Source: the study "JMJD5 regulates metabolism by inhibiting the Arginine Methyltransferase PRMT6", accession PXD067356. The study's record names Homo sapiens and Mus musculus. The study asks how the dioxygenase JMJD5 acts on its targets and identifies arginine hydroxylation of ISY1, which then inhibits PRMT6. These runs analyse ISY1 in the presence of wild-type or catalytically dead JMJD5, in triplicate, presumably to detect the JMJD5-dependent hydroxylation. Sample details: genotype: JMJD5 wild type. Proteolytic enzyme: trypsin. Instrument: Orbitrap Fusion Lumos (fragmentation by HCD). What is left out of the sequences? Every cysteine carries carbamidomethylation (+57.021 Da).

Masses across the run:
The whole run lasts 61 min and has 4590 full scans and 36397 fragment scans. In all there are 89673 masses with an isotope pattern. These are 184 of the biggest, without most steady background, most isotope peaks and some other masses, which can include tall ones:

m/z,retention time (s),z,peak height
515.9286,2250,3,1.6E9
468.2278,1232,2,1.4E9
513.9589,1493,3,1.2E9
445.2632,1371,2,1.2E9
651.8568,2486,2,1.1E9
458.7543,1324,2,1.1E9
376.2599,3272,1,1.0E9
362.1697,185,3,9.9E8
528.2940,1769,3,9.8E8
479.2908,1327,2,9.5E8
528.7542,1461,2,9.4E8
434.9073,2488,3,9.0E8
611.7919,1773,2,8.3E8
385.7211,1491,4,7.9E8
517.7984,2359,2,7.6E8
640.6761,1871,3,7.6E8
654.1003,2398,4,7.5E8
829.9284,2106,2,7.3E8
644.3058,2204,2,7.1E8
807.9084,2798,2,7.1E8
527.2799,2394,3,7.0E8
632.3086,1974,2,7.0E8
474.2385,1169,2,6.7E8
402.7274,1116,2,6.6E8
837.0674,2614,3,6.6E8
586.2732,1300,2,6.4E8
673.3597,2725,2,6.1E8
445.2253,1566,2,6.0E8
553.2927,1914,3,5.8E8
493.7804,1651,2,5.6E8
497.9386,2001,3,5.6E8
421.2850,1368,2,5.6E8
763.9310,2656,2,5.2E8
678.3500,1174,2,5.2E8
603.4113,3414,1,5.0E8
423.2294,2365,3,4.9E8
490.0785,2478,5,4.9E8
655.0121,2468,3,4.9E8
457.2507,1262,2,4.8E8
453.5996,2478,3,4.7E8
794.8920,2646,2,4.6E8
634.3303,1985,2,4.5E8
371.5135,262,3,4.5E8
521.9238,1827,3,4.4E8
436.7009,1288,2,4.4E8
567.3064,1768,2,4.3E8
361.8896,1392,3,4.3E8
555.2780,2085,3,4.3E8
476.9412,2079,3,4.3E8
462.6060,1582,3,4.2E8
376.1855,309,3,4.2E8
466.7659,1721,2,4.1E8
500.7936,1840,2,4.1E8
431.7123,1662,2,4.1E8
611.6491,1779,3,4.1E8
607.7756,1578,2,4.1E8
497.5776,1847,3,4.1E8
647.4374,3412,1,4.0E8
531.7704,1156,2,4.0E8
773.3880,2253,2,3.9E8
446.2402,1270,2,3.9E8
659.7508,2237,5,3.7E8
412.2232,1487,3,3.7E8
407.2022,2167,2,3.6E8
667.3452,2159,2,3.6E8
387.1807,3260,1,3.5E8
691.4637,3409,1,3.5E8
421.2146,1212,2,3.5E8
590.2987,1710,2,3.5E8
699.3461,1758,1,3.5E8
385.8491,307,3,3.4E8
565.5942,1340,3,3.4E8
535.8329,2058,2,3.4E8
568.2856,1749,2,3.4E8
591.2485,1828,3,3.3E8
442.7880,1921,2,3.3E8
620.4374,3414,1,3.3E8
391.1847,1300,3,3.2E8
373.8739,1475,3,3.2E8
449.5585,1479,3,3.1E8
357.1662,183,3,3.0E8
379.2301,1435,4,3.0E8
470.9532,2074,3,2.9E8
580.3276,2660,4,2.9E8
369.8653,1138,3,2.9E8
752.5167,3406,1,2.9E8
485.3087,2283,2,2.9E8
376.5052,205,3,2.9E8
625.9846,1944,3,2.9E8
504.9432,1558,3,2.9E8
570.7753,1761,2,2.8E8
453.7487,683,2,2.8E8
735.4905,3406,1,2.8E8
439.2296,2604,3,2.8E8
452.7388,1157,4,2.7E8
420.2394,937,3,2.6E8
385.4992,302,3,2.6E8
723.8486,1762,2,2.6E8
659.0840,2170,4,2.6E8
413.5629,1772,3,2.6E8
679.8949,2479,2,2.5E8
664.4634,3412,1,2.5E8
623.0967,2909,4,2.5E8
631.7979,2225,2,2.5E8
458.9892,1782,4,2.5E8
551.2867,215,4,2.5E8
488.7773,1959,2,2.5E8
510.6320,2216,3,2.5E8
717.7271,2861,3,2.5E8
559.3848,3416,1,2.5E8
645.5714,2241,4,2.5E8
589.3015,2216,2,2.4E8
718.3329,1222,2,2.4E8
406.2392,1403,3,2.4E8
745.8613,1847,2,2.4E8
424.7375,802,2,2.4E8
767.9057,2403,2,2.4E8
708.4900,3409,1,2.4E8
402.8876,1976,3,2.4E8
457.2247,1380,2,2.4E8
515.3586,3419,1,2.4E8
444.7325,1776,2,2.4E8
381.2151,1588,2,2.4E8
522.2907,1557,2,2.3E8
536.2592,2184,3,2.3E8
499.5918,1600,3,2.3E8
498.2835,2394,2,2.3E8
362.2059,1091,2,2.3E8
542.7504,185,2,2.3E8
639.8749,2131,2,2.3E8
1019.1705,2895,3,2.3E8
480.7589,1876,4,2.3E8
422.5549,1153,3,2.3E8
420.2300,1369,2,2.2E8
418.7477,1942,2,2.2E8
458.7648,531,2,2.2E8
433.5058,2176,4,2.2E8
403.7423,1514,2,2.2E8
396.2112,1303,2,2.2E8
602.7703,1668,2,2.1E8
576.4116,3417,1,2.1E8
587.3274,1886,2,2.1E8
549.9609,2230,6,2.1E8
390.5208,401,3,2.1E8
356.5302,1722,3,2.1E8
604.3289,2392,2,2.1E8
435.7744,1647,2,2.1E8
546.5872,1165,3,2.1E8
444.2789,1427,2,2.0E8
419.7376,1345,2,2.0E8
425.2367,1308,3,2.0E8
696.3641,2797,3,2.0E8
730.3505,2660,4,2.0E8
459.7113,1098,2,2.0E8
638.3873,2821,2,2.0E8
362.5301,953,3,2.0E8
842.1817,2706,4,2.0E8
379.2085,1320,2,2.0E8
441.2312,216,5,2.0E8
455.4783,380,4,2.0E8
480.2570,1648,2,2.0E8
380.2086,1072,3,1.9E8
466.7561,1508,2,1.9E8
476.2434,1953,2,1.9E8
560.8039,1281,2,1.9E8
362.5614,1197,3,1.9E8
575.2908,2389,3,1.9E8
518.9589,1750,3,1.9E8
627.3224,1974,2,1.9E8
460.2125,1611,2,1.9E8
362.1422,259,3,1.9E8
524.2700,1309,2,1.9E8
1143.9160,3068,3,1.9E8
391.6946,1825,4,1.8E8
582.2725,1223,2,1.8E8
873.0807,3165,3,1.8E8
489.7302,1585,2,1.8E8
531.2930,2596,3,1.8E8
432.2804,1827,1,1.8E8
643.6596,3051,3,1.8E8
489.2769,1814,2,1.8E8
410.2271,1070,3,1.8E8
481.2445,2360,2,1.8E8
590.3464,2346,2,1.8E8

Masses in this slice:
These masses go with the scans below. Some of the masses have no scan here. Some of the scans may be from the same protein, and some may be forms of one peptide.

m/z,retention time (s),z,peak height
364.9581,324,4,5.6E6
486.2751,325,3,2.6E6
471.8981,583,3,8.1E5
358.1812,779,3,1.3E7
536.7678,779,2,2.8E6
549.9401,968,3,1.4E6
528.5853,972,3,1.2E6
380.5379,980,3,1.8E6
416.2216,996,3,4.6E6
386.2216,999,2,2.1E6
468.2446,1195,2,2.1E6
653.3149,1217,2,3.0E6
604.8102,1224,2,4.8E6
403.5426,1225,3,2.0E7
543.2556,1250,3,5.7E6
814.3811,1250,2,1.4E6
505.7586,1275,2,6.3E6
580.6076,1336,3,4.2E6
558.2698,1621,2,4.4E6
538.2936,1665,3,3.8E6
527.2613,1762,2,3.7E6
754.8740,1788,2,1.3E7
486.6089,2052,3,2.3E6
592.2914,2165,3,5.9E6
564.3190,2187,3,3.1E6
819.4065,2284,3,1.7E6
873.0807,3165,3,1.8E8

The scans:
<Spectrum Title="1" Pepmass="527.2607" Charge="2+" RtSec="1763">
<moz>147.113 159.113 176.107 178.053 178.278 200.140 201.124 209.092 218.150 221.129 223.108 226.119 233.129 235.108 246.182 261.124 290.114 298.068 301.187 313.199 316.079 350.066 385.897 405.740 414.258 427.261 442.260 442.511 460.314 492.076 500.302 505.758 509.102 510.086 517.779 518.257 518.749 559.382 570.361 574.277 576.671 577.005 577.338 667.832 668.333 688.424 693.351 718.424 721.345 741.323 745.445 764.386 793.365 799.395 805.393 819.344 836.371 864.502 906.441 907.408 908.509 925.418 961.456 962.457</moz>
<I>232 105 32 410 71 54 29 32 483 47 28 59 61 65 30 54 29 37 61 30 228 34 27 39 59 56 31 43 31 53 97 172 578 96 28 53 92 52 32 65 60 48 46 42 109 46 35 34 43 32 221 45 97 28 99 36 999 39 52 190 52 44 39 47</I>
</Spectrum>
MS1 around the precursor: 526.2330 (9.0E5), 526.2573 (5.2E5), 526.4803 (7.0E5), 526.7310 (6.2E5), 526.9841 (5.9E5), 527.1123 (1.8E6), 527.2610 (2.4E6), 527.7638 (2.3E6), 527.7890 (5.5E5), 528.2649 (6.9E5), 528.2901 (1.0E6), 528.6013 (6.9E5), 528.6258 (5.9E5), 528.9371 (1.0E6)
Possible peptides:
1. (+43.01)-LRTCFDAK [75%]
Source protein: Folliculin-interacting protein 1 (FNIP1, Q8TF40), if the peptide is right
Ions assigned: 147.113 = y1, 200.140 = y2-H2O, 201.124 = y2-NH3, 218.150 = y2, 313.199 = b2, 518.257 = prec-H2O++, 518.749 = prec-NH3++, 574.277 = b4, 693.351 = a5, 721.345 = b5, 741.323 = y6, 819.344 = b6-NH3, 836.371 = b6, 907.408 = b7

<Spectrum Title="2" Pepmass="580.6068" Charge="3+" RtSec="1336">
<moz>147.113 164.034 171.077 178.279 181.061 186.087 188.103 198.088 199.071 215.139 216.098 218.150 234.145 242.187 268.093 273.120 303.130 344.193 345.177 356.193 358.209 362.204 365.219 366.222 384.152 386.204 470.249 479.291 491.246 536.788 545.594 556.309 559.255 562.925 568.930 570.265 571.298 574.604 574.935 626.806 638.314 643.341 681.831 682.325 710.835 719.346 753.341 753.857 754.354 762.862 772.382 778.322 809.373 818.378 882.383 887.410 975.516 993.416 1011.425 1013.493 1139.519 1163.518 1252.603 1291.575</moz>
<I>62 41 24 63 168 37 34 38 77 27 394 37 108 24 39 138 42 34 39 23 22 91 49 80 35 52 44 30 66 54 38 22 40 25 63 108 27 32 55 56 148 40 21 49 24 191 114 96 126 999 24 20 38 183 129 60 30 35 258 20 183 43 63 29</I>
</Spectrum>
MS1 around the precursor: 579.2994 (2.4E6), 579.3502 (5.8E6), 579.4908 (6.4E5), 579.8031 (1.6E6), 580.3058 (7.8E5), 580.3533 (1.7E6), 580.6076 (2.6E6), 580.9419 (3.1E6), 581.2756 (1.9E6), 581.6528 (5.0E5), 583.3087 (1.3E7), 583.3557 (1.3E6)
Possible peptides:
1. SQSGQIKEEDFEQSK [99%]
Source protein: Transcription factor 20 (TCF20, Q9UGU0)
Ions assigned: 147.113 = y1, 186.087 = int. GQ, 188.103 = a2, 198.088 = b2-H2O, 199.071 = b2-NH3, 216.098 = b2, 234.145 = y2, 242.187 = int. IK, 273.120 = int. QSG, 303.130 = b3, 344.193 = y3-H2O, 345.177 = y3-NH3, 356.193 = b7-H2O++, 362.204 = y3, 386.204 = int. SGQI, 491.246 = y4, 570.265 = y9++, 574.604 = prec-H2O+++, 574.935 = prec-NH3+++, 626.806 = y10++, 638.314 = y5, 681.831 = y11-H2O++, 682.325 = y11-NH3++, 710.835 = y12-NH3++, 719.346 = y12++, 753.341 = y6, 753.857 = y13-H2O++, 754.354 = y13-NH3++, 762.862 = y13++, 818.378 = y14-NH3++, 882.383 = y7, 993.416 = y8-H2O, 1011.425 = y8, 1139.519 = y9, 1252.603 = y10

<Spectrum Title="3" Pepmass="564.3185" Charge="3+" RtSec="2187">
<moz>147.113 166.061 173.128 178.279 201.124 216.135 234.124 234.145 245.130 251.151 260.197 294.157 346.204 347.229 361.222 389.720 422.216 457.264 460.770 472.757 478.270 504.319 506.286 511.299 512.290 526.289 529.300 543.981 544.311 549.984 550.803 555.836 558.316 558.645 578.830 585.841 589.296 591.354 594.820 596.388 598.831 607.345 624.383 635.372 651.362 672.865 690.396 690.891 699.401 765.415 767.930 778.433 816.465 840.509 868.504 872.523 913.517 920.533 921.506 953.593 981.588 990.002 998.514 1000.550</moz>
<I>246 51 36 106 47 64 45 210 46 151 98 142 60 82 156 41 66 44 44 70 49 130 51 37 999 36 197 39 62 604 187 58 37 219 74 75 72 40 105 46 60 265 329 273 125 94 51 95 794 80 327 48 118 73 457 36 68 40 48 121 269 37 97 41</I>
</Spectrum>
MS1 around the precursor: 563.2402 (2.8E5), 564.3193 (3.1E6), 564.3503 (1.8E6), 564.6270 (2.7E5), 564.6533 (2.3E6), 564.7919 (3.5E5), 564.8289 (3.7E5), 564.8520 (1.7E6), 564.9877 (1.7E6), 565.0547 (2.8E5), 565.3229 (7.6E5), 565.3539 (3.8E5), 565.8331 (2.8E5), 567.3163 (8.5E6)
Possible peptides:
1. (+43.01)-IHQIRSPPQLMLSK [85%]
Source protein: Folliculin-interacting protein 1 (FNIP1, Q8TF40)
Ions assigned: 147.113 = y1, 173.128 = int. LS-CO, 201.124 = int. LS, 216.135 = y2-H2O, 234.145 = y2, 294.157 = b2, 346.204 = b5++, 347.229 = y3, 389.720 = b6++, 422.216 = b3, 457.264 = y8++, 478.270 = y4, 512.290 = y13+++, 550.803 = b9++, 558.316 = prec-H2O+++, 558.645 = prec-NH3+++, 578.830 = y10++, 591.354 = y5, 598.831 = b10-NH3++, 607.345 = b10++, 635.372 = y11++, 672.865 = b11++, 690.396 = y12-H2O++, 690.891 = y12-NH3++, 699.401 = y12++, 767.930 = y13++, 778.433 = b6, 816.465 = y7, 913.517 = y8, 1000.550 = y9

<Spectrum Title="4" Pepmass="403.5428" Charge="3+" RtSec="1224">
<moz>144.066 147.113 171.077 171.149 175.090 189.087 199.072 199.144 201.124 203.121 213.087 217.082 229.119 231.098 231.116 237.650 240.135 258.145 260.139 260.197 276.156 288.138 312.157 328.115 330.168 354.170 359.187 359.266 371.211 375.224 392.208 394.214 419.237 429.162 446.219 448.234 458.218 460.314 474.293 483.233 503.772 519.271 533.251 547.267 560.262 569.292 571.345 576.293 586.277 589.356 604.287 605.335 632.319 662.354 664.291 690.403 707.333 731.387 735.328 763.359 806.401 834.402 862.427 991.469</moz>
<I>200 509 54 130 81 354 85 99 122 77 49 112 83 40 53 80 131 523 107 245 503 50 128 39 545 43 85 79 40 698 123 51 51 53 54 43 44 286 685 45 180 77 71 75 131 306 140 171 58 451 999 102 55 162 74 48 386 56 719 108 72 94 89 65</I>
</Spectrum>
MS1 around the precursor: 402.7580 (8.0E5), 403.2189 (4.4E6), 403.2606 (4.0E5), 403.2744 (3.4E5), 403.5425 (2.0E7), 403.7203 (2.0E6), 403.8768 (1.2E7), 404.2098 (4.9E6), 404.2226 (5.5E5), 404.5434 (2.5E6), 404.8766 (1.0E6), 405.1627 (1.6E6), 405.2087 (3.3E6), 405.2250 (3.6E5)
Possible peptides:
1. AMRSTGMVVEK [99%]
Source protein: Folliculin-interacting protein 1 (FNIP1, Q8TF40)
Ions assigned: 147.113 = y1, 171.077 = int. ST-H2O, 171.149 = int. VV-CO, 175.090 = a2, 189.087 = int. ST, 199.144 = int. VV, 201.124 = int. VE-CO, 203.121 = int. MV-CO, 229.119 = int. VE, 231.116 = int. MV, 237.650 = y4++, 258.145 = y2-H2O, 276.156 = y2, 288.138 = int. GMV, 359.187 = b3, 375.224 = y3, 446.219 = b4, 474.293 = y4, 503.772 = y9++, 519.271 = a5, 547.267 = b5, 569.292 = y10++, 576.293 = a6, 586.277 = b6-H2O, 604.287 = b6, 605.335 = y5, 662.354 = y6, 707.333 = a7, 735.328 = b7, 806.401 = a8, 834.402 = b8
Probable second peptide in the scan: DTETVLK [z=2] - 217.082 = b2, 260.197 = y2, 359.266 = y3, 460.314 = y4, 589.356 = y5, 690.403 = y6

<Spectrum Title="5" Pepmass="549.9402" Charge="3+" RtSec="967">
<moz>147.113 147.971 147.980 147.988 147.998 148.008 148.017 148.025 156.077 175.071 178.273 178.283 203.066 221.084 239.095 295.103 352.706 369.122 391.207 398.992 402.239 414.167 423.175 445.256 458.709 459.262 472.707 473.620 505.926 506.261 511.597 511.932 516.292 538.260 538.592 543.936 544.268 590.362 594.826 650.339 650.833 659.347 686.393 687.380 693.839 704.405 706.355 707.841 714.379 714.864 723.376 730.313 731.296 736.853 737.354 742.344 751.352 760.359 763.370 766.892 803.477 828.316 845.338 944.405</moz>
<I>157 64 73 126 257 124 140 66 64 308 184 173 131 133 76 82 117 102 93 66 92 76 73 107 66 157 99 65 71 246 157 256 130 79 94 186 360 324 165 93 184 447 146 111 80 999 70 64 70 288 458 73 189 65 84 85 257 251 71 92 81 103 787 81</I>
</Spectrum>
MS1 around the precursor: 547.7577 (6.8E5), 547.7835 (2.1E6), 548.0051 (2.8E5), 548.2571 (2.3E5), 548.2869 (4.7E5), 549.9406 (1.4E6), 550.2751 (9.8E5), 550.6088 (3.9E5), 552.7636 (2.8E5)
Possible peptides:
1. DSQERDNVNSRLSK [99%]
Source protein: Retroelement silencing factor 1 (RESF1, Q9HCM1)
Ions assigned: 147.113 = y1, 175.071 = a2, 203.066 = b2, 352.706 = y6++, 402.239 = y7++, 414.167 = b7-H2O++, 423.175 = b7++, 459.262 = y8++, 472.707 = b8++, 511.597 = y13+++, 511.932 = y13+++ isotope, 543.936 = prec-H2O+++, 544.268 = prec-NH3+++, 590.362 = y5, 594.826 = y10++, 650.339 = y11-H2O++, 650.833 = y11-NH3++, 659.347 = y11++, 686.393 = y6-H2O, 687.380 = y6-NH3, 704.405 = y6, 707.841 = b12++, 714.864 = y12-NH3++, 723.376 = y12++, 731.296 = b6, 742.344 = b13-H2O++, 751.352 = b13++, 766.892 = y13++, 803.477 = y7, 828.316 = b7-NH3, 845.338 = b7, 944.405 = b8

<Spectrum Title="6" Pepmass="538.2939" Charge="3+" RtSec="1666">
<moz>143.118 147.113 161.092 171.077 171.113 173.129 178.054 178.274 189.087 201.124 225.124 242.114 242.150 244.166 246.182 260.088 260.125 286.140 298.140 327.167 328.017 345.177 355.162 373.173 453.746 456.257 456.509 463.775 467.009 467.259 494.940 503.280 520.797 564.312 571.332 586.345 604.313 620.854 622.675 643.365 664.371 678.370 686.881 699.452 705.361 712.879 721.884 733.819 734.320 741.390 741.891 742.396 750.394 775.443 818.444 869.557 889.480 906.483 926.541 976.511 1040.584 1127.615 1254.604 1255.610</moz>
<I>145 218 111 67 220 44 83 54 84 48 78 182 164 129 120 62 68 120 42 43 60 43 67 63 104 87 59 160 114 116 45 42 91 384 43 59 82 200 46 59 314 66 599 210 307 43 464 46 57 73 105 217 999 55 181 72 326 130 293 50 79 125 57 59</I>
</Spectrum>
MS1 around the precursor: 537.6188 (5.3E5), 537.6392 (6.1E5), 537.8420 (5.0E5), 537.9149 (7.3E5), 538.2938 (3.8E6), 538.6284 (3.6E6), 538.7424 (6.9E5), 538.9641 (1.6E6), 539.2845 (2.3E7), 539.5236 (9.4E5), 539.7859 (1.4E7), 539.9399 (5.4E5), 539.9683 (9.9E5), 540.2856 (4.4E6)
Possible peptides:
1. LGDSLSNPNERAIVK [99%]
Source protein: Retroelement silencing factor 1 (RESF1, Q9HCM1)
Ions assigned: 143.118 = a2, 147.113 = y1, 171.113 = b2, 173.129 = int. SL-CO, 201.124 = int. SL, 246.182 = y2, 260.088 = int. GDS, 286.140 = b3, 345.177 = a4, 355.162 = b4-H2O, 373.173 = b4, 463.775 = y8++, 520.797 = y9++, 564.312 = y10++, 620.854 = y11++, 664.371 = y12++, 712.879 = y13-H2O++, 721.884 = y13++, 741.390 = y14-H2O++, 741.891 = y14-H2O++ isotope, 750.394 = y14++, 926.541 = y8, 1040.584 = y9, 1127.615 = y10, 1254.604 = b12, 1255.610 = b12 isotope
Probable second peptide in the scan: TSALTCSLPK [z=2] - 189.087 = b2, 244.166 = y2, 260.125 = b3, 604.313 = y5, 705.361 = y6, 818.444 = y7, 889.480 = y8, 976.511 = y9

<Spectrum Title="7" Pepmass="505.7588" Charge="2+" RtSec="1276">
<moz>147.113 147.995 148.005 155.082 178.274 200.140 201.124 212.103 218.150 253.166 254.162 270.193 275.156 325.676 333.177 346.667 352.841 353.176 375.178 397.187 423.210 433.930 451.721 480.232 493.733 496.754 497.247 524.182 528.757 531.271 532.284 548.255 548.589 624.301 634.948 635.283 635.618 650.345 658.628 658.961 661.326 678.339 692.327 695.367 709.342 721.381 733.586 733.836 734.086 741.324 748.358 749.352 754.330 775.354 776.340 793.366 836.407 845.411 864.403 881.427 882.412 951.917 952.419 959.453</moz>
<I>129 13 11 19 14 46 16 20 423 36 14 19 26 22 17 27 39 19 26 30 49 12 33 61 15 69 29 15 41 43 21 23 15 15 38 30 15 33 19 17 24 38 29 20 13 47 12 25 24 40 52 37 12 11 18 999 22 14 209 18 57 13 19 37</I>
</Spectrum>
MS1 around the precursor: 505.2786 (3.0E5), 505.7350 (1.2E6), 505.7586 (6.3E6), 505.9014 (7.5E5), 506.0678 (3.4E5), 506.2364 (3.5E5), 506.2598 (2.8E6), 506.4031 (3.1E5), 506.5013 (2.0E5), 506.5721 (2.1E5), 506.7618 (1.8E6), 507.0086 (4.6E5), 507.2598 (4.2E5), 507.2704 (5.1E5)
Possible peptides:
1. LRTCFDAK [99%]
Source protein: Folliculin-interacting protein 1 (FNIP1, Q8TF40)
Ions assigned: 147.113 = y1, 200.140 = y2-H2O, 201.124 = y2-NH3, 218.150 = y2, 253.166 = b2-NH3, 270.193 = b2, 333.177 = y3, 397.187 = b6++, 496.754 = prec-H2O++, 497.247 = prec-NH3++, 524.182 = int. TCFD, 531.271 = b4, 650.345 = a5, 678.339 = b5, 741.324 = y6, 775.354 = b6-H2O, 776.340 = b6-NH3, 793.366 = b6, 836.407 = a7, 864.403 = b7
Probable second peptide in the scan: RPWHDGPGTSEHREMEAPGGPSEDRGGK [z=6] - 254.162 = b2, 532.284 = y5, 661.326 = y6, 692.327 = b5, 748.358 = y7, 749.352 = b6, 845.411 = y8, 959.453 = y10

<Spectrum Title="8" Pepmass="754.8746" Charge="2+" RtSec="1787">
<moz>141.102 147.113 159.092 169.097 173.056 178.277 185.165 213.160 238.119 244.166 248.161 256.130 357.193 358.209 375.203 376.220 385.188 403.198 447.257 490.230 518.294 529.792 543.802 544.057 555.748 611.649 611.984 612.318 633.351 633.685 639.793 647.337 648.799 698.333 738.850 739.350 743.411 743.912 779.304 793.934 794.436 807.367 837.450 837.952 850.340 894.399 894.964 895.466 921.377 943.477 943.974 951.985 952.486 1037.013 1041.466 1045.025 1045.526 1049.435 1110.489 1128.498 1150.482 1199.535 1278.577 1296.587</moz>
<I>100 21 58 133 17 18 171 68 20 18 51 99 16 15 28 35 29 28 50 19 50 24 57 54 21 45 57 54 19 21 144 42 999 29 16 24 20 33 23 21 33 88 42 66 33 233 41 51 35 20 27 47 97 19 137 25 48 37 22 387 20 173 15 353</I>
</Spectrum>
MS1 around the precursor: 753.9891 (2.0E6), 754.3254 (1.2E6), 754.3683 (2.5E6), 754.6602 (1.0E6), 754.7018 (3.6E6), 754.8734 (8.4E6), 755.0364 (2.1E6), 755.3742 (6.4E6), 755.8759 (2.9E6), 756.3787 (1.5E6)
Possible peptides:
1. IVPASFSCEAAQTK [99%]
Source protein: Folliculin-interacting protein 1 (FNIP1, Q8TF40)
Ions assigned: 141.102 = int. PA-CO, 147.113 = y1, 169.097 = int. PA, 185.165 = a2, 213.160 = b2, 238.119 = int. PAS-H2O, 248.161 = y2, 256.130 = int. PAS, 358.209 = y3-H2O, 376.220 = y3, 403.198 = int. PASF, 447.257 = y4, 490.230 = int. PASFS, 518.294 = y5, 555.748 = y10-H2O++, 639.793 = y12-H2O++, 647.337 = y6, 648.799 = y12++, 698.333 = y13++, 807.367 = y7, 894.399 = y8, 1041.466 = y9, 1110.489 = y10-H2O, 1128.498 = y10, 1199.535 = y11, 1278.577 = y12-H2O, 1296.587 = y12

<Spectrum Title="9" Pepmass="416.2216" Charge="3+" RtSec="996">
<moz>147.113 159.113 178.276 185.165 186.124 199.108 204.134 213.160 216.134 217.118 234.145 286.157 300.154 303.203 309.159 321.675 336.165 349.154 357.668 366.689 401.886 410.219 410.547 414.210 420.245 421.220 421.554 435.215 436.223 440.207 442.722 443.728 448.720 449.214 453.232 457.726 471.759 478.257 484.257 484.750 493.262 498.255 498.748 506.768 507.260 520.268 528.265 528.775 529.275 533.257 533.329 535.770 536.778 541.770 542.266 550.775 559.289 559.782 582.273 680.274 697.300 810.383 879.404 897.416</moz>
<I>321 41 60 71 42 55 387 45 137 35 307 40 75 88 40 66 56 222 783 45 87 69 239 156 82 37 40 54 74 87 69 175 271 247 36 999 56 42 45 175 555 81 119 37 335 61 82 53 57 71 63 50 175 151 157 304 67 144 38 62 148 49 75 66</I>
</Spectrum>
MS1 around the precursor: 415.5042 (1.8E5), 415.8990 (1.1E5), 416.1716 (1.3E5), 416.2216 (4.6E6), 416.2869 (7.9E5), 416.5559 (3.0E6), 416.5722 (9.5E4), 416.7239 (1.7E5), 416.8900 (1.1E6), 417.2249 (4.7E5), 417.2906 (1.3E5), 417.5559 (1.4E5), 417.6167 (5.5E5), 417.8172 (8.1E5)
Possible peptides:
1. (+43.01)-RRNEDISVSK [70%]
Source protein: Folliculin-interacting protein 1 (FNIP1, Q8TF40), if the peptide is right
Ions assigned: 147.113 = y1, 216.134 = y2-H2O, 217.118 = y2-NH3, 234.145 = y2, 300.154 = b4++, 349.154 = b5-NH3++, 357.668 = b5++, 410.219 = prec-H2O+++, 410.547 = prec-NH3+++, 414.210 = b6++, 420.245 = y4, 448.720 = b7-H2O++, 449.214 = b7-NH3++, 453.232 = b3-NH3, 457.726 = b7++, 498.255 = b8-H2O++, 498.748 = b8-NH3++, 507.260 = b8++, 533.329 = y5, 541.770 = b9-H2O++, 542.266 = b9-NH3++, 550.775 = b9++, 582.273 = b4-NH3, 697.300 = b5-NH3, 810.383 = b6-NH3, 897.416 = b7-NH3

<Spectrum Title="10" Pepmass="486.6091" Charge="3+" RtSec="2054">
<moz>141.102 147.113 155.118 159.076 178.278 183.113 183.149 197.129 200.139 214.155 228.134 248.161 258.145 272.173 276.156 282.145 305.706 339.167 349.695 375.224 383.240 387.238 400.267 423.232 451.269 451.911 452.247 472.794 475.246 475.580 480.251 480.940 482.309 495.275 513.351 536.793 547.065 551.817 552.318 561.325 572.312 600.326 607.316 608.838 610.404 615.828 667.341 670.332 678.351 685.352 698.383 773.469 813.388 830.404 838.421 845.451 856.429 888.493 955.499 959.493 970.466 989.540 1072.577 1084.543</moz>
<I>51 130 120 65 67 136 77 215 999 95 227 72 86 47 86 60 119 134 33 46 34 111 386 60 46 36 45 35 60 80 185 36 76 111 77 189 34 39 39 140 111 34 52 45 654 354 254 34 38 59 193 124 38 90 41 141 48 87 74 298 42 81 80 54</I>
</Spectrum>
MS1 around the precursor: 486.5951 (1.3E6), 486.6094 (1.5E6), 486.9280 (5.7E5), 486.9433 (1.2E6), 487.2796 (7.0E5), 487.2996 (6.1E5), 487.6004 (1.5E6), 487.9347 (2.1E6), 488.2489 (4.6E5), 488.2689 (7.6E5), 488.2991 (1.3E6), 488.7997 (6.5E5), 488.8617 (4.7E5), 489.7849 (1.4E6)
Possible peptides:
1. QINLTDYPIPRK [99%]
Source protein: Transcription factor 20 (TCF20, Q9UGU0)
Ions assigned: 147.113 = y1, 214.155 = a2, 305.706 = y5++, 339.167 = b3-NH3, 383.240 = y3-NH3, 387.238 = y6++, 400.267 = y3, 451.269 = b4-H2O, 452.247 = b4-NH3, 495.275 = y8++, 513.351 = y4, 551.817 = y9++, 552.318 = b5-H2O, 600.326 = y10-NH3++, 608.838 = y10++, 610.404 = y5, 667.341 = b6-H2O, 685.352 = b6, 773.469 = y6, 830.404 = b7-H2O, 888.493 = y7, 989.540 = y8
Probable second peptide in the scan: NISAINFHSVVEK [z=3] - 228.134 = b2, 276.156 = y2, 375.224 = y3, 561.325 = y5, 698.383 = y6, 845.451 = y7, 959.493 = y8, 1072.577 = y9

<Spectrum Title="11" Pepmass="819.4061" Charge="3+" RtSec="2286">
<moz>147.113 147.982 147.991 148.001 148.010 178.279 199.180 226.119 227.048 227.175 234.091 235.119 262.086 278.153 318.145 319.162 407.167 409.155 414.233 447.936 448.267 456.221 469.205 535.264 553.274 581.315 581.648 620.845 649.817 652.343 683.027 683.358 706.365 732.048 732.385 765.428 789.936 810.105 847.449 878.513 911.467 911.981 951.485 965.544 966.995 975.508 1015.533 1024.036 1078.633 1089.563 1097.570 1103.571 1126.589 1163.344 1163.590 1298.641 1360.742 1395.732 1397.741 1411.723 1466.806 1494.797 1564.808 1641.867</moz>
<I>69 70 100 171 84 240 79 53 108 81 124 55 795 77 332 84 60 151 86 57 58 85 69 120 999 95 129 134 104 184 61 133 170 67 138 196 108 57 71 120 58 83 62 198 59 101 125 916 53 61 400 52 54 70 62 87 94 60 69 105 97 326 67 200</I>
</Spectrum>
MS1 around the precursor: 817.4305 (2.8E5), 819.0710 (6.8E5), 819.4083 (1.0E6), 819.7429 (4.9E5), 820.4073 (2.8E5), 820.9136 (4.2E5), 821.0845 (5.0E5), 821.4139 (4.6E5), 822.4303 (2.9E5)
Possible peptides:
1. TCFPQQDQRDTLSILVPHGDK as its M+1 isotope [99%]
Source protein: Folliculin-interacting protein 1 (FNIP1, Q8TF40)
Ions assigned: 147.113 = y1, 199.180 = int. IL-CO, 226.119 = int. PQ, 227.175 = int. IL, 234.091 = a2, 235.119 = int. PH, 262.086 = b2, 319.162 = y3, 407.167 = int. PHGD, 409.155 = b3, 456.221 = y4, 469.205 = int. PQQD, 535.264 = y5-H2O, 553.274 = y5, 652.343 = y6, 683.027 = y18+++, 683.358 = y18+++ isotope, 732.048 = y19+++, 732.385 = y19+++ isotope, 765.428 = y7, 789.936 = y14++, 847.449 = y15++, 878.513 = y8, 965.544 = y9, 966.995 = y17-NH3++, 975.508 = y17++, 1024.036 = y18++, 1078.633 = y10, 1097.570 = y19++

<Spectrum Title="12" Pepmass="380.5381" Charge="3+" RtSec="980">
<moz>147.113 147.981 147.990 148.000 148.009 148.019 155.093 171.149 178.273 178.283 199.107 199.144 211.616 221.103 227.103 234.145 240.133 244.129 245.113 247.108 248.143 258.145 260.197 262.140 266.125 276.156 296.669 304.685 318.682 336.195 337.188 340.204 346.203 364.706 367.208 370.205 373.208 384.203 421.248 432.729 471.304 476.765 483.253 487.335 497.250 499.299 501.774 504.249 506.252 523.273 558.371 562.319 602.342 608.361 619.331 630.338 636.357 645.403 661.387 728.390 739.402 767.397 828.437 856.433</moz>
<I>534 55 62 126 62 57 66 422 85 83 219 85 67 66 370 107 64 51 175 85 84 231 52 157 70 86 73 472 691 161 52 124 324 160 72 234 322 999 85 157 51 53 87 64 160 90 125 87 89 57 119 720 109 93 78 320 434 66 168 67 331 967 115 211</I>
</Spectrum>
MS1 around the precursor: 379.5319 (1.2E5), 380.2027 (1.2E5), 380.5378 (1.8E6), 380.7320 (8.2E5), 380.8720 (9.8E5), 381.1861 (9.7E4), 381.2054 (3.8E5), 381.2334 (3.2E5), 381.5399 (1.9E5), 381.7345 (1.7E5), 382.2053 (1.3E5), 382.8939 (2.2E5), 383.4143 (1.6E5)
Possible peptides:
1. HQRTLMPEK [99%]
Source protein: Small ribosomal subunit protein uS7m (MRPS7, Q9Y2R9)
Ions assigned: 147.113 = y1, 199.107 = int. PE-CO, 211.616 = b3++, 227.103 = int. PE, 240.133 = y6+++, 258.145 = y2-H2O, 262.140 = b4++, 266.125 = b2, 276.156 = y2, 318.682 = b5++, 373.208 = y3, 384.203 = b6++, 432.729 = b7++, 497.250 = b8++, 499.299 = int. QRTL, 501.774 = y8++, 504.249 = y4, 506.252 = b4-NH3, 523.273 = b4, 608.361 = a5, 619.331 = b5-NH3, 636.357 = b5, 739.402 = a6, 767.397 = b6

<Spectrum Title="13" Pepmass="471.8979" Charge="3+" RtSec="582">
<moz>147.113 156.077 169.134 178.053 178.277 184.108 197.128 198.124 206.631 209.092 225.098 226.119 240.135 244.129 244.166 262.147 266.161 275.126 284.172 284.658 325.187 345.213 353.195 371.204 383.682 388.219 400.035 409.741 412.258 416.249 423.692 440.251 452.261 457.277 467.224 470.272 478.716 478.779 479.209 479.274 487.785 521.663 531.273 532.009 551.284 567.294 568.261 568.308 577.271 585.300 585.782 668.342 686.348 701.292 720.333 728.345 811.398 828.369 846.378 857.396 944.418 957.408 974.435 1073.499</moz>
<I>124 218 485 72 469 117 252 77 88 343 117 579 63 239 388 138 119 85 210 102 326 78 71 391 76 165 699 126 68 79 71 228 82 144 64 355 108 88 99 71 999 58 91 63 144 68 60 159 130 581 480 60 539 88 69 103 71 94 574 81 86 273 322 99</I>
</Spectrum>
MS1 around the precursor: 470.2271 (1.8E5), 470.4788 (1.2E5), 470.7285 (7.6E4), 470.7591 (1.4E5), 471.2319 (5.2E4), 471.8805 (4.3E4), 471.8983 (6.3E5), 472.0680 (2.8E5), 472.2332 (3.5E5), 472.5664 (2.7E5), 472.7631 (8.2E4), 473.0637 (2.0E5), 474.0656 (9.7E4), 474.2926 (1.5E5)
Possible peptides:
1. DKPVQCTDVSHK [99%]
Source protein: Retroelement silencing factor 1 (RESF1, Q9HCM1)
Ions assigned: 147.113 = y1, 169.134 = int. PV-CO, 197.128 = int. PV, 225.098 = int. SH, 226.119 = b2-H2O, 244.129 = b2, 266.161 = y2-H2O, 284.172 = y2, 284.658 = b5++, 325.187 = int. PVQ, 353.195 = y3-H2O, 371.204 = y3, 412.258 = a4, 423.692 = y7++, 440.251 = b4, 452.261 = y4-H2O, 470.272 = y4, 478.716 = y8-H2O++, 479.209 = y8-NH3++, 551.284 = b5-NH3, 567.294 = y5-H2O, 568.308 = b5, 577.271 = y10-NH3++, 585.300 = y5, 585.782 = y10++, 668.342 = y6-H2O, 686.348 = y6, 701.292 = int. PVQCTD, 728.345 = b6, 828.369 = y7-H2O, 846.378 = y7, 944.418 = b8, 957.408 = y8-NH3, 974.435 = y8, 1073.499 = y9

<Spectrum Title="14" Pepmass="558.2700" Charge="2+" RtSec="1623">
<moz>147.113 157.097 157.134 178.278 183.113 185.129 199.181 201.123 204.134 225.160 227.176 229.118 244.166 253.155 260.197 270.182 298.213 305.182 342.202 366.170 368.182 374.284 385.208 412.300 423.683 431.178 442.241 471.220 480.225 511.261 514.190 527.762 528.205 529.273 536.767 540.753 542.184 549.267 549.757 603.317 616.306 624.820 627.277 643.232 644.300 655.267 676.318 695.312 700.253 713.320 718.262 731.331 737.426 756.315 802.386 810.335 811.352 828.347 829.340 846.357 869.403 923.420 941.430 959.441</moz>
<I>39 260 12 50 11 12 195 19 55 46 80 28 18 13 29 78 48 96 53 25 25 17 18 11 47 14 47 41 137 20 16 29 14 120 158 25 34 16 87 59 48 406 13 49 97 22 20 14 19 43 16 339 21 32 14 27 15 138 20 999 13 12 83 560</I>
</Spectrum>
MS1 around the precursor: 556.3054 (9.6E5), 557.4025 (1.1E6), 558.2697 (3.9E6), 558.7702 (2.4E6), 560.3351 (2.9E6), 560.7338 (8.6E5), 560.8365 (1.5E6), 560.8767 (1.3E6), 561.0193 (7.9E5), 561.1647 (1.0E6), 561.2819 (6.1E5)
Possible peptides:
1. (+43.01)-LLDSDSHTGK [65%]
Source protein: Folliculin-interacting protein 1 (FNIP1, Q8TF40), if the peptide is right
Ions assigned: 147.113 = y1, 157.097 = b1, 201.123 = int. LD-CO, 204.134 = y2, 229.118 = int. LD, 270.182 = b2, 305.182 = y3, 366.170 = y7++, 385.208 = b3, 423.683 = y8++, 431.178 = int. LDSD, 442.241 = y4, 471.220 = y9-H2O++, 480.225 = y9++, 511.261 = y5-H2O, 529.273 = y5, 549.267 = prec-H2O++, 549.757 = prec-NH3++, 627.277 = y6-NH3, 644.300 = y6, 713.320 = y7-H2O, 731.331 = y7, 811.352 = b7, 828.347 = y8-H2O, 829.340 = y8-NH3, 846.357 = y8, 941.430 = y9-H2O, 959.441 = y9

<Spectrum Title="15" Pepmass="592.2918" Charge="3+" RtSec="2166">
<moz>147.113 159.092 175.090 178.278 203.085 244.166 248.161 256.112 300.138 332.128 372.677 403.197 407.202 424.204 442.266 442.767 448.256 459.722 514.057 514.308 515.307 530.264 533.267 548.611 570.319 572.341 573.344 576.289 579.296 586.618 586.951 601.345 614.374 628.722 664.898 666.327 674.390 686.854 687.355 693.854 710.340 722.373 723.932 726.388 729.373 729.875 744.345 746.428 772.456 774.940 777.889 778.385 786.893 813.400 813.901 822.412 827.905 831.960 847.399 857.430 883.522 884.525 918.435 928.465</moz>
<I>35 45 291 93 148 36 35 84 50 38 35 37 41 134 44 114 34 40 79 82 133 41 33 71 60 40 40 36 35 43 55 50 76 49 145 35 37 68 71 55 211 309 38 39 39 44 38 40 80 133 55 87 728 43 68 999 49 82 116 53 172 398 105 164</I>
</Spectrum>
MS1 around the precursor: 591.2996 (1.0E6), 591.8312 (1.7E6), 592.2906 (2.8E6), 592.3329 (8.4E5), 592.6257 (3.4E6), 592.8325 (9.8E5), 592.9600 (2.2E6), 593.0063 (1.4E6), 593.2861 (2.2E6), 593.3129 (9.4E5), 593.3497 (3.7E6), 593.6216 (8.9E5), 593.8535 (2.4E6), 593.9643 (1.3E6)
Possible peptides:
1. MAEANRALAHYRWW [99%]
Source protein: Small ribosomal subunit protein uS7m (MRPS7, Q9Y2R9)
Ions assigned: 159.092 = imm. W, 175.090 = a2, 203.085 = b2, 332.128 = b3, 372.677 = b7++, 424.204 = y5++, 459.722 = y6++, 533.267 = b10++, 548.611 = y13+++, 586.618 = prec-NH3+++, 586.951 = prec-NH3+++ isotope, 686.854 = y10++, 687.355 = y10++ isotope, 710.340 = y4, 722.373 = y11++, 744.345 = b7, 777.889 = y12-H2O++, 778.385 = y12-NH3++, 786.893 = y12++, 813.400 = y13-H2O++, 813.901 = y13-NH3++, 822.412 = y13++, 847.399 = y5, 857.430 = b8, 918.435 = y6, 928.465 = b9

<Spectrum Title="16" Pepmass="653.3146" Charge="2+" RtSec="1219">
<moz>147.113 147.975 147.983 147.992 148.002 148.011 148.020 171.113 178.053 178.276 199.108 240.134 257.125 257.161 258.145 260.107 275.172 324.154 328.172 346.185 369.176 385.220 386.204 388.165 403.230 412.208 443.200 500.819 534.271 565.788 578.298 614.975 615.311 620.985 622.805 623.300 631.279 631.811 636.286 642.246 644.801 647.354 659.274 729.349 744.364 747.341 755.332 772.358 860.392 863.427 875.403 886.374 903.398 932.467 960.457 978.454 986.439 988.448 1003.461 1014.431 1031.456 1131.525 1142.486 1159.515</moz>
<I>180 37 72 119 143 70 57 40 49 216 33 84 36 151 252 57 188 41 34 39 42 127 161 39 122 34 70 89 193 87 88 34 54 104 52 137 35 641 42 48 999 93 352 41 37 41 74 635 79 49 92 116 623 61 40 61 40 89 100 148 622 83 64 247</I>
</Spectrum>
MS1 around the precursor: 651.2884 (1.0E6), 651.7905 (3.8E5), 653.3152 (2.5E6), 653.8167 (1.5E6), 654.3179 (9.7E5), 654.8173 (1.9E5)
Possible peptides:
1. (+43.01)-QRDSEIMQQK [85%]
Source protein: Small EDRK-rich factor 2 (SERF2, P84101) (or a close relative)
Ions assigned: 147.113 = y1, 257.125 = int. QQ, 257.161 = y2-H2O, 258.145 = y2-NH3, 260.107 = int. MQ, 275.172 = y2, 328.172 = b2, 385.220 = y3-H2O, 386.204 = y3-NH3, 388.165 = int. MQQ, 403.230 = y3, 443.200 = b3, 534.271 = y4, 631.279 = a5, 642.246 = b5-NH3, 644.801 = prec-NH3++, 647.354 = y5, 659.274 = b5, 744.364 = a6, 755.332 = b6-NH3, 772.358 = b6, 863.427 = y7, 875.403 = a7, 886.374 = b7-NH3, 903.398 = b7, 978.454 = y8, 1003.461 = a8, 1014.431 = b8-NH3, 1031.456 = b8, 1131.525 = a9, 1142.486 = b9-NH3, 1159.515 = b9

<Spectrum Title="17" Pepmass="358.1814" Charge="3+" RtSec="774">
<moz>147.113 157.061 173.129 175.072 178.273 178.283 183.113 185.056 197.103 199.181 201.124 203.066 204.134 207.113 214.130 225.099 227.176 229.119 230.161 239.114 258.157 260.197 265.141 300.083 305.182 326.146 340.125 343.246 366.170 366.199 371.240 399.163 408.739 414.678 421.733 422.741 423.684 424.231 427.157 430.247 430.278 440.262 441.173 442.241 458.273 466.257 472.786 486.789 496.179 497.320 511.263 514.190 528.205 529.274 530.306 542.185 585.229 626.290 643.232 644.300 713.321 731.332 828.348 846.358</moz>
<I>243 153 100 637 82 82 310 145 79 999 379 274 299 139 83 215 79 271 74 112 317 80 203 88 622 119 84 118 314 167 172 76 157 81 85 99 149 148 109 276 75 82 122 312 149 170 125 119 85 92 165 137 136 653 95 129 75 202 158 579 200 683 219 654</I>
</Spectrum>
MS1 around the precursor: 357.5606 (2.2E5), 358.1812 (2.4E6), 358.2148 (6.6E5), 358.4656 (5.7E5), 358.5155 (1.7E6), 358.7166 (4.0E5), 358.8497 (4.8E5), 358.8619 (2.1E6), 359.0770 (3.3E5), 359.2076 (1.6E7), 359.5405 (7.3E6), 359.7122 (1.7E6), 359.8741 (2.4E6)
Possible peptides:
1. LLDSDSHTGK [99%]
Source protein: Folliculin-interacting protein 1 (FNIP1, Q8TF40)
Ions assigned: 147.113 = y1, 175.072 = int. DS-CO, 185.056 = int. DS-H2O, 197.103 = int. SH-CO, 199.181 = a2, 201.124 = int. LD-CO, 203.066 = int. DS, 204.134 = y2, 225.099 = int. SH, 227.176 = b2, 229.119 = int. LD, 239.114 = int. HT, 265.141 = y5++, 305.182 = y3, 326.146 = int. SHT, 340.125 = int. DSH, 366.170 = y7++, 414.678 = y8-H2O++, 423.684 = y8++, 424.231 = y4-H2O, 427.157 = int. SDSH, 441.173 = int. DSHT, 442.241 = y4, 511.263 = y5-H2O, 529.274 = y5, 626.290 = y6-H2O, 644.300 = y6, 713.321 = y7-H2O, 731.332 = y7, 828.348 = y8-H2O, 846.358 = y8

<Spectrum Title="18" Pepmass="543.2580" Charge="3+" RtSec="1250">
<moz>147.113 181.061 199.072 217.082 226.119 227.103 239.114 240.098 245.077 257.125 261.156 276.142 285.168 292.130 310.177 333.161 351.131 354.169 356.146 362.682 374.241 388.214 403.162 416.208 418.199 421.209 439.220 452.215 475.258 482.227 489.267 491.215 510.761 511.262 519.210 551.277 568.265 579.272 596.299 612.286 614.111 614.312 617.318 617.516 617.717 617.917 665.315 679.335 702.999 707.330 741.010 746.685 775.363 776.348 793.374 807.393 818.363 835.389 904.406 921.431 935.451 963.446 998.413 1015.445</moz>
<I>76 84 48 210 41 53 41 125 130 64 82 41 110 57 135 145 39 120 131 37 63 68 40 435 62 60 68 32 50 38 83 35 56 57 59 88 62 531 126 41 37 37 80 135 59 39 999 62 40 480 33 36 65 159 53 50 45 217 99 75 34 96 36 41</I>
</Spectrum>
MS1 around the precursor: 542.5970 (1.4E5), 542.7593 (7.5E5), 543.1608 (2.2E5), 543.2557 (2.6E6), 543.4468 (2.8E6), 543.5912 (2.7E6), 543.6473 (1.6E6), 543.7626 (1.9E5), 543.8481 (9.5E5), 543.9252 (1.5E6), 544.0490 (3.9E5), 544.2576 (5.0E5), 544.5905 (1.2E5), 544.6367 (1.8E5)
Possible peptides:
1. RQMYQQQPEEYK [99%]
Source protein: Transcription factor 20 (TCF20, Q9UGU0)
Ions assigned: 147.113 = y1, 226.119 = int. QP, 227.103 = int. PE, 257.125 = int. QQ, 285.168 = b2, 292.130 = int. YQ, 310.177 = y2, 333.161 = y5++, 354.169 = b5++, 356.146 = int. PEE, 388.214 = a3, 416.208 = b3, 418.199 = b6++, 421.209 = y3-H2O, 439.220 = y3, 452.215 = y7-H2O++, 482.227 = b7++, 519.210 = int. PEEY, 551.277 = a4, 568.265 = y4, 579.272 = b4, 665.315 = y5, 679.335 = a5, 707.330 = b5, 775.363 = y6-H2O, 776.348 = y6-NH3, 793.374 = y6, 807.393 = a6, 818.363 = b6-NH3, 835.389 = b6, 904.406 = y7-NH3, 921.431 = y7, 935.451 = a7, 963.446 = b7

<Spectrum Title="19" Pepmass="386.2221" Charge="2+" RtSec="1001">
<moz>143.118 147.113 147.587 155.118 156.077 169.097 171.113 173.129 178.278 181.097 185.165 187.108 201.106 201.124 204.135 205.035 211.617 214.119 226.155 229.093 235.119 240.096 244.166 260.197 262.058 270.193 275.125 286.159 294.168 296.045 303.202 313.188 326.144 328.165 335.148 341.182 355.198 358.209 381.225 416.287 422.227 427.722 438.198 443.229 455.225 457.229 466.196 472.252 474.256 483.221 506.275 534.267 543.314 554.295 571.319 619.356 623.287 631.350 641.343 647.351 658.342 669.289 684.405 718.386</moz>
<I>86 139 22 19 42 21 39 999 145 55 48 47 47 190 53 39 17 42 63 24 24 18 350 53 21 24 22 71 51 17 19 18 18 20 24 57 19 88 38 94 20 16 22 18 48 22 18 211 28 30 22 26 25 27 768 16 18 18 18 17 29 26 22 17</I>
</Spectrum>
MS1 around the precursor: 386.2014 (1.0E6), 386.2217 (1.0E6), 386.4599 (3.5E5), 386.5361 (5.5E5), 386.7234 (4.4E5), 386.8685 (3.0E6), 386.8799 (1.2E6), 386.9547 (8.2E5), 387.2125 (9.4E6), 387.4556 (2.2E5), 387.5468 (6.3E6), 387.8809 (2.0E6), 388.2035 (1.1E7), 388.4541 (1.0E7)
Possible peptides:
1. SLVNNPK [99%]
Source protein: Retroelement silencing factor 1 (RESF1, Q9HCM1)
Ions assigned: 147.113 = y1, 173.129 = a2, 201.124 = b2, 214.119 = int. VN, 226.155 = y2-H2O, 229.093 = int. NN, 244.166 = y2, 326.144 = int. NNP, 341.182 = y3-NH3, 358.209 = y3, 455.225 = y4-NH3, 472.252 = y4, 554.295 = y5-NH3, 571.319 = y5, 684.405 = y6

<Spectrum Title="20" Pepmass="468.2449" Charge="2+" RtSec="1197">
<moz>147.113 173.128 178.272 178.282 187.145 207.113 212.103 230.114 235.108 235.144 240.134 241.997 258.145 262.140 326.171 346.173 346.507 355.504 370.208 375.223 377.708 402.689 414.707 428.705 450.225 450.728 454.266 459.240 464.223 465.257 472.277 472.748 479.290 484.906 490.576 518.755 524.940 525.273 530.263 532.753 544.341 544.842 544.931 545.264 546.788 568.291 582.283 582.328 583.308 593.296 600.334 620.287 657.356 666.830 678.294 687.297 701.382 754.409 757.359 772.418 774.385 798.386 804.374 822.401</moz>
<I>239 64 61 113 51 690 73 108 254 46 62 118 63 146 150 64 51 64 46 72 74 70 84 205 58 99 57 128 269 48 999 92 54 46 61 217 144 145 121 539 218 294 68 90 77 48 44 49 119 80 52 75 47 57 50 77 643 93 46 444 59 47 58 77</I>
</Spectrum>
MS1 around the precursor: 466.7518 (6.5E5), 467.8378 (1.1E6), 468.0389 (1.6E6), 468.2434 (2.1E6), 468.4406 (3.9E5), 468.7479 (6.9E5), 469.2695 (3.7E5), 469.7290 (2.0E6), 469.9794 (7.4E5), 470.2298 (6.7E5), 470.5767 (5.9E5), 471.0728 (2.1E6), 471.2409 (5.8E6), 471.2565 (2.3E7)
Possible peptides:
1. YATQPLDK [99%]
Source protein: Transcription factor 20 (TCF20, Q9UGU0)
Ions assigned: 147.113 = y1, 207.113 = a2, 212.103 = int. TQ-H2O, 230.114 = int. TQ, 235.108 = b2, 262.140 = y2, 326.171 = int. PLD, 375.223 = y3, 377.708 = y7-H2O++, 454.266 = y4-H2O, 459.240 = prec-H2O++, 472.277 = y4, 582.328 = y5-H2O, 583.308 = y5-NH3, 600.334 = y5, 701.382 = y6, 754.409 = y7-H2O, 772.418 = y7

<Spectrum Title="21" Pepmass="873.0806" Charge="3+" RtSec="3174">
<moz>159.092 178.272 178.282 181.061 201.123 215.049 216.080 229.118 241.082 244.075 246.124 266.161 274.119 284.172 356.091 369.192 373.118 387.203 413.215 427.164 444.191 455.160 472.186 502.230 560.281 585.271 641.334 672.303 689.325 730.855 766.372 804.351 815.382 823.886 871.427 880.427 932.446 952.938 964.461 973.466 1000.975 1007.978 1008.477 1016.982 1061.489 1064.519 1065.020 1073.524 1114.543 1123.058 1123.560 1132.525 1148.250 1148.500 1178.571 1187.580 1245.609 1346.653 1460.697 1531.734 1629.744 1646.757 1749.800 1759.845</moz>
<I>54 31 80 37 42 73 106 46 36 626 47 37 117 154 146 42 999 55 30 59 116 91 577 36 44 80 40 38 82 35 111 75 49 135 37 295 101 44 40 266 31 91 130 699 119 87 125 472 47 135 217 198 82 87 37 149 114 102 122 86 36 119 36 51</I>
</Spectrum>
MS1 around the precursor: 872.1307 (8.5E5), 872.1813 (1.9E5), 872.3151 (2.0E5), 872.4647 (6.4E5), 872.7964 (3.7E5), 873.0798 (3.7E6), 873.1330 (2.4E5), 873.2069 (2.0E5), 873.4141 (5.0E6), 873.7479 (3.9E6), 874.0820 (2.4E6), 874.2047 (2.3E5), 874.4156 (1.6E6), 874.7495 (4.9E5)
Possible peptides:
1. SQSGQIKEEDFEQSKSQASFNNK as its M+1 isotope [40%]
Source protein: Transcription factor 20 (TCF20, Q9UGU0), if the peptide is right
Ions assigned: 815.382 = y14++, 1008.477 = y17++, 1065.020 = y18++, 1629.744 = y14

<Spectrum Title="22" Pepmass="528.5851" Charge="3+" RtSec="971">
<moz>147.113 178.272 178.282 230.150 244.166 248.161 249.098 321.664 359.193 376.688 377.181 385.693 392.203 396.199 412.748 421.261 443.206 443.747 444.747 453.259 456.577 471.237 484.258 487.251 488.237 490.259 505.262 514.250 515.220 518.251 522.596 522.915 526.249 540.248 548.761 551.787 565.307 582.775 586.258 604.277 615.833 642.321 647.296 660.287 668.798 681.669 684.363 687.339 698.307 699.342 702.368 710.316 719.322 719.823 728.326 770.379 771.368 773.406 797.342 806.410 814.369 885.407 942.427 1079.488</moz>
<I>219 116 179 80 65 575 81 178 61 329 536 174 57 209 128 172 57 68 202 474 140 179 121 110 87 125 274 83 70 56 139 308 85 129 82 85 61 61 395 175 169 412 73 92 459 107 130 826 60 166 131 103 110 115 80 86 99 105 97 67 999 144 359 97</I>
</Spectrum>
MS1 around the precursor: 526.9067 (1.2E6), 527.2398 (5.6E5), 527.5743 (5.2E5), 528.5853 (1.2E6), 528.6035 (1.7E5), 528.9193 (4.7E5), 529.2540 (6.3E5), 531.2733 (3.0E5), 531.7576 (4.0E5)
Possible peptides:
1. (+43.01)-EERGAIDQHQETK [75%]
Source protein: Folliculin-interacting protein 1 (FNIP1, Q8TF40), if the peptide is right
Ions assigned: 147.113 = y1, 230.150 = y2-H2O, 248.161 = y2, 321.664 = y5++, 359.193 = y3-H2O, 376.688 = y6-H2O++, 377.181 = y6-NH3++, 385.693 = y6++, 443.206 = y7++, 471.237 = y12+++, 487.251 = y4-H2O, 488.237 = y4-NH3, 505.262 = y4, 515.220 = b4, 522.915 = prec-NH3+++, 540.248 = b9++, 586.258 = b5, 604.277 = b10++, 642.321 = y5, 660.287 = b11-NH3++, 668.798 = b11++, 699.342 = b6, 710.316 = b12-H2O++, 719.322 = b12++, 719.823 = b12++ isotope, 770.379 = y6, 797.342 = b7-NH3, 814.369 = b7, 885.407 = y7, 942.427 = b8, 1079.488 = b9

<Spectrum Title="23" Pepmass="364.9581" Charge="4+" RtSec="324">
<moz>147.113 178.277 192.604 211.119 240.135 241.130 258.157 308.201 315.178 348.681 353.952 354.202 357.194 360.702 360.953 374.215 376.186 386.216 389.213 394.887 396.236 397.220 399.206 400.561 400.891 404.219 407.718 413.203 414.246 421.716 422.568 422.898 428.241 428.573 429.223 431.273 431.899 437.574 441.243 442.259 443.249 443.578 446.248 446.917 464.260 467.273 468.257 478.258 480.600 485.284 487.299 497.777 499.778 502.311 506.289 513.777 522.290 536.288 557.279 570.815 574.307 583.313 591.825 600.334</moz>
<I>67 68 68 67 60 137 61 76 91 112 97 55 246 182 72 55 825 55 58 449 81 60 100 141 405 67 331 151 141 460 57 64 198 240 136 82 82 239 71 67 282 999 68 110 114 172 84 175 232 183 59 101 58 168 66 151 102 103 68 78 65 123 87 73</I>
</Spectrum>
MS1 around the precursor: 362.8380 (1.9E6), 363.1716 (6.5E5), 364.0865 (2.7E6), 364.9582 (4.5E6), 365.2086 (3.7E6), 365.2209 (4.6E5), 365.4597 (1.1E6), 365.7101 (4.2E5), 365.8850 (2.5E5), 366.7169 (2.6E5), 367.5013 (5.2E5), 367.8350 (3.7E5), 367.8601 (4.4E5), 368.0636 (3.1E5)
Possible peptides:
1. TRGNQRELARQK [99%]
Source protein: Small EDRK-rich factor 2 (SERF2, P84101)
Ions assigned: 147.113 = y1, 241.130 = b2-NH3, 258.157 = b2, 308.201 = y5++, 315.178 = b3, 348.681 = b6-NH3++, 357.194 = b6++, 360.702 = prec-NH3++++, 360.953 = prec-NH3++++ isotope, 394.887 = b10+++, 400.561 = y10+++, 413.203 = b7-NH3++, 414.246 = y3-NH3, 421.716 = b7++, 429.223 = b4, 431.273 = y3, 437.574 = b11+++, 442.259 = y7-NH3++, 478.258 = b8++, 485.284 = y4-NH3, 502.311 = y4, 506.289 = y8-NH3++, 513.777 = b9++, 557.279 = b5, 583.313 = b10-NH3++, 591.825 = b10++, 600.334 = y10++

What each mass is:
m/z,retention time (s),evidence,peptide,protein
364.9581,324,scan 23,TRGNQRELARQK,SERF2
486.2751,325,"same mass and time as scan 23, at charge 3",TRGNQRELARQK,SERF2
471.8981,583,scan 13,DKPVQCTDVSHK,RESF1
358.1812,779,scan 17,LLDSDSHTGK,FNIP1
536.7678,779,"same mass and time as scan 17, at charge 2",LLDSDSHTGK,FNIP1
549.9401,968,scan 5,DSQERDNVNSRLSK,RESF1
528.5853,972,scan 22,(+43.01)-EERGAIDQHQETK (uncertain),"FNIP1, if the peptide is right"
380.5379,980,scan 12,HQRTLMPEK,MRPS7
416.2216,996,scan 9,(+43.01)-RRNEDISVSK (uncertain),"FNIP1, if the peptide is right"
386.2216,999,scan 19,SLVNNPK,RESF1
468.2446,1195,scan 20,YATQPLDK,TCF20
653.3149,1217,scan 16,(+43.01)-QRDSEIMQQK,SERF2 (or a close relative)
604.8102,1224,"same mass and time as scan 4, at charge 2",AMRSTGMVVEK,FNIP1
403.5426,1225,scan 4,AMRSTGMVVEK,FNIP1
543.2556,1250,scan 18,RQMYQQQPEEYK,TCF20
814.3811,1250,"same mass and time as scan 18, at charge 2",RQMYQQQPEEYK,TCF20
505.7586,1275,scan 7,LRTCFDAK,FNIP1
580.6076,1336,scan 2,SQSGQIKEEDFEQSK,TCF20
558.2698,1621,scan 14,(+43.01)-LLDSDSHTGK (uncertain),"FNIP1, if the peptide is right"
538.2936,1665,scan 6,LGDSLSNPNERAIVK,RESF1
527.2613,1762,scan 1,(+43.01)-LRTCFDAK (uncertain),"FNIP1, if the peptide is right"
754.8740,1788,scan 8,IVPASFSCEAAQTK,FNIP1
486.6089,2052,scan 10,QINLTDYPIPRK,TCF20
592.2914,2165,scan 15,MAEANRALAHYRWW,MRPS7
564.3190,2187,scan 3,(+43.01)-IHQIRSPPQLMLSK,FNIP1
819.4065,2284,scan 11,TCFPQQDQRDTLSILVPHGDK as its M+1 isotope,FNIP1
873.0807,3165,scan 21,SQSGQIKEEDFEQSKSQASFNNK as its M+1 isotope (only a guess),"TCF20, if the peptide is right"

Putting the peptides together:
- Scans 2, 10, 18 and 20: 4 peptides of Transcription factor 20 (TCF20, Q9UGU0). These scans cover residues 833-844, 923-937, 1087-1098 and 1616-1623 of its 1960 residues. Scan 21 may belong here too.
- Scans 3, 4, 7, 8, 11 and 17: 6 peptides of Folliculin-interacting protein 1 (FNIP1, Q8TF40). These scans cover residues 148-161, 670-677, 711-731, 737-750 and 898-918 of its 1166 residues. Scans 1, 9, 14 and 22 may belong here too.
- Scans 5, 6, 13 and 19: 4 peptides of Retroelement silencing factor 1 (RESF1, Q9HCM1). These scans cover residues 957-968, 1233-1239, 1407-1421 and 1691-1704 of its 1747 residues.
- Scans 12 and 15: 2 peptides of Small ribosomal subunit protein uS7m (MRPS7, Q9Y2R9). These scans cover residues 196-204 and 229-242 of its 242 residues.
- Scans 16 and 23: 2 peptides of Small EDRK-rich factor 2 (SERF2, P84101). These scans cover residues 2-13 and 38-47 of its 59 residues. 1 of the peptides could also come from a close relative.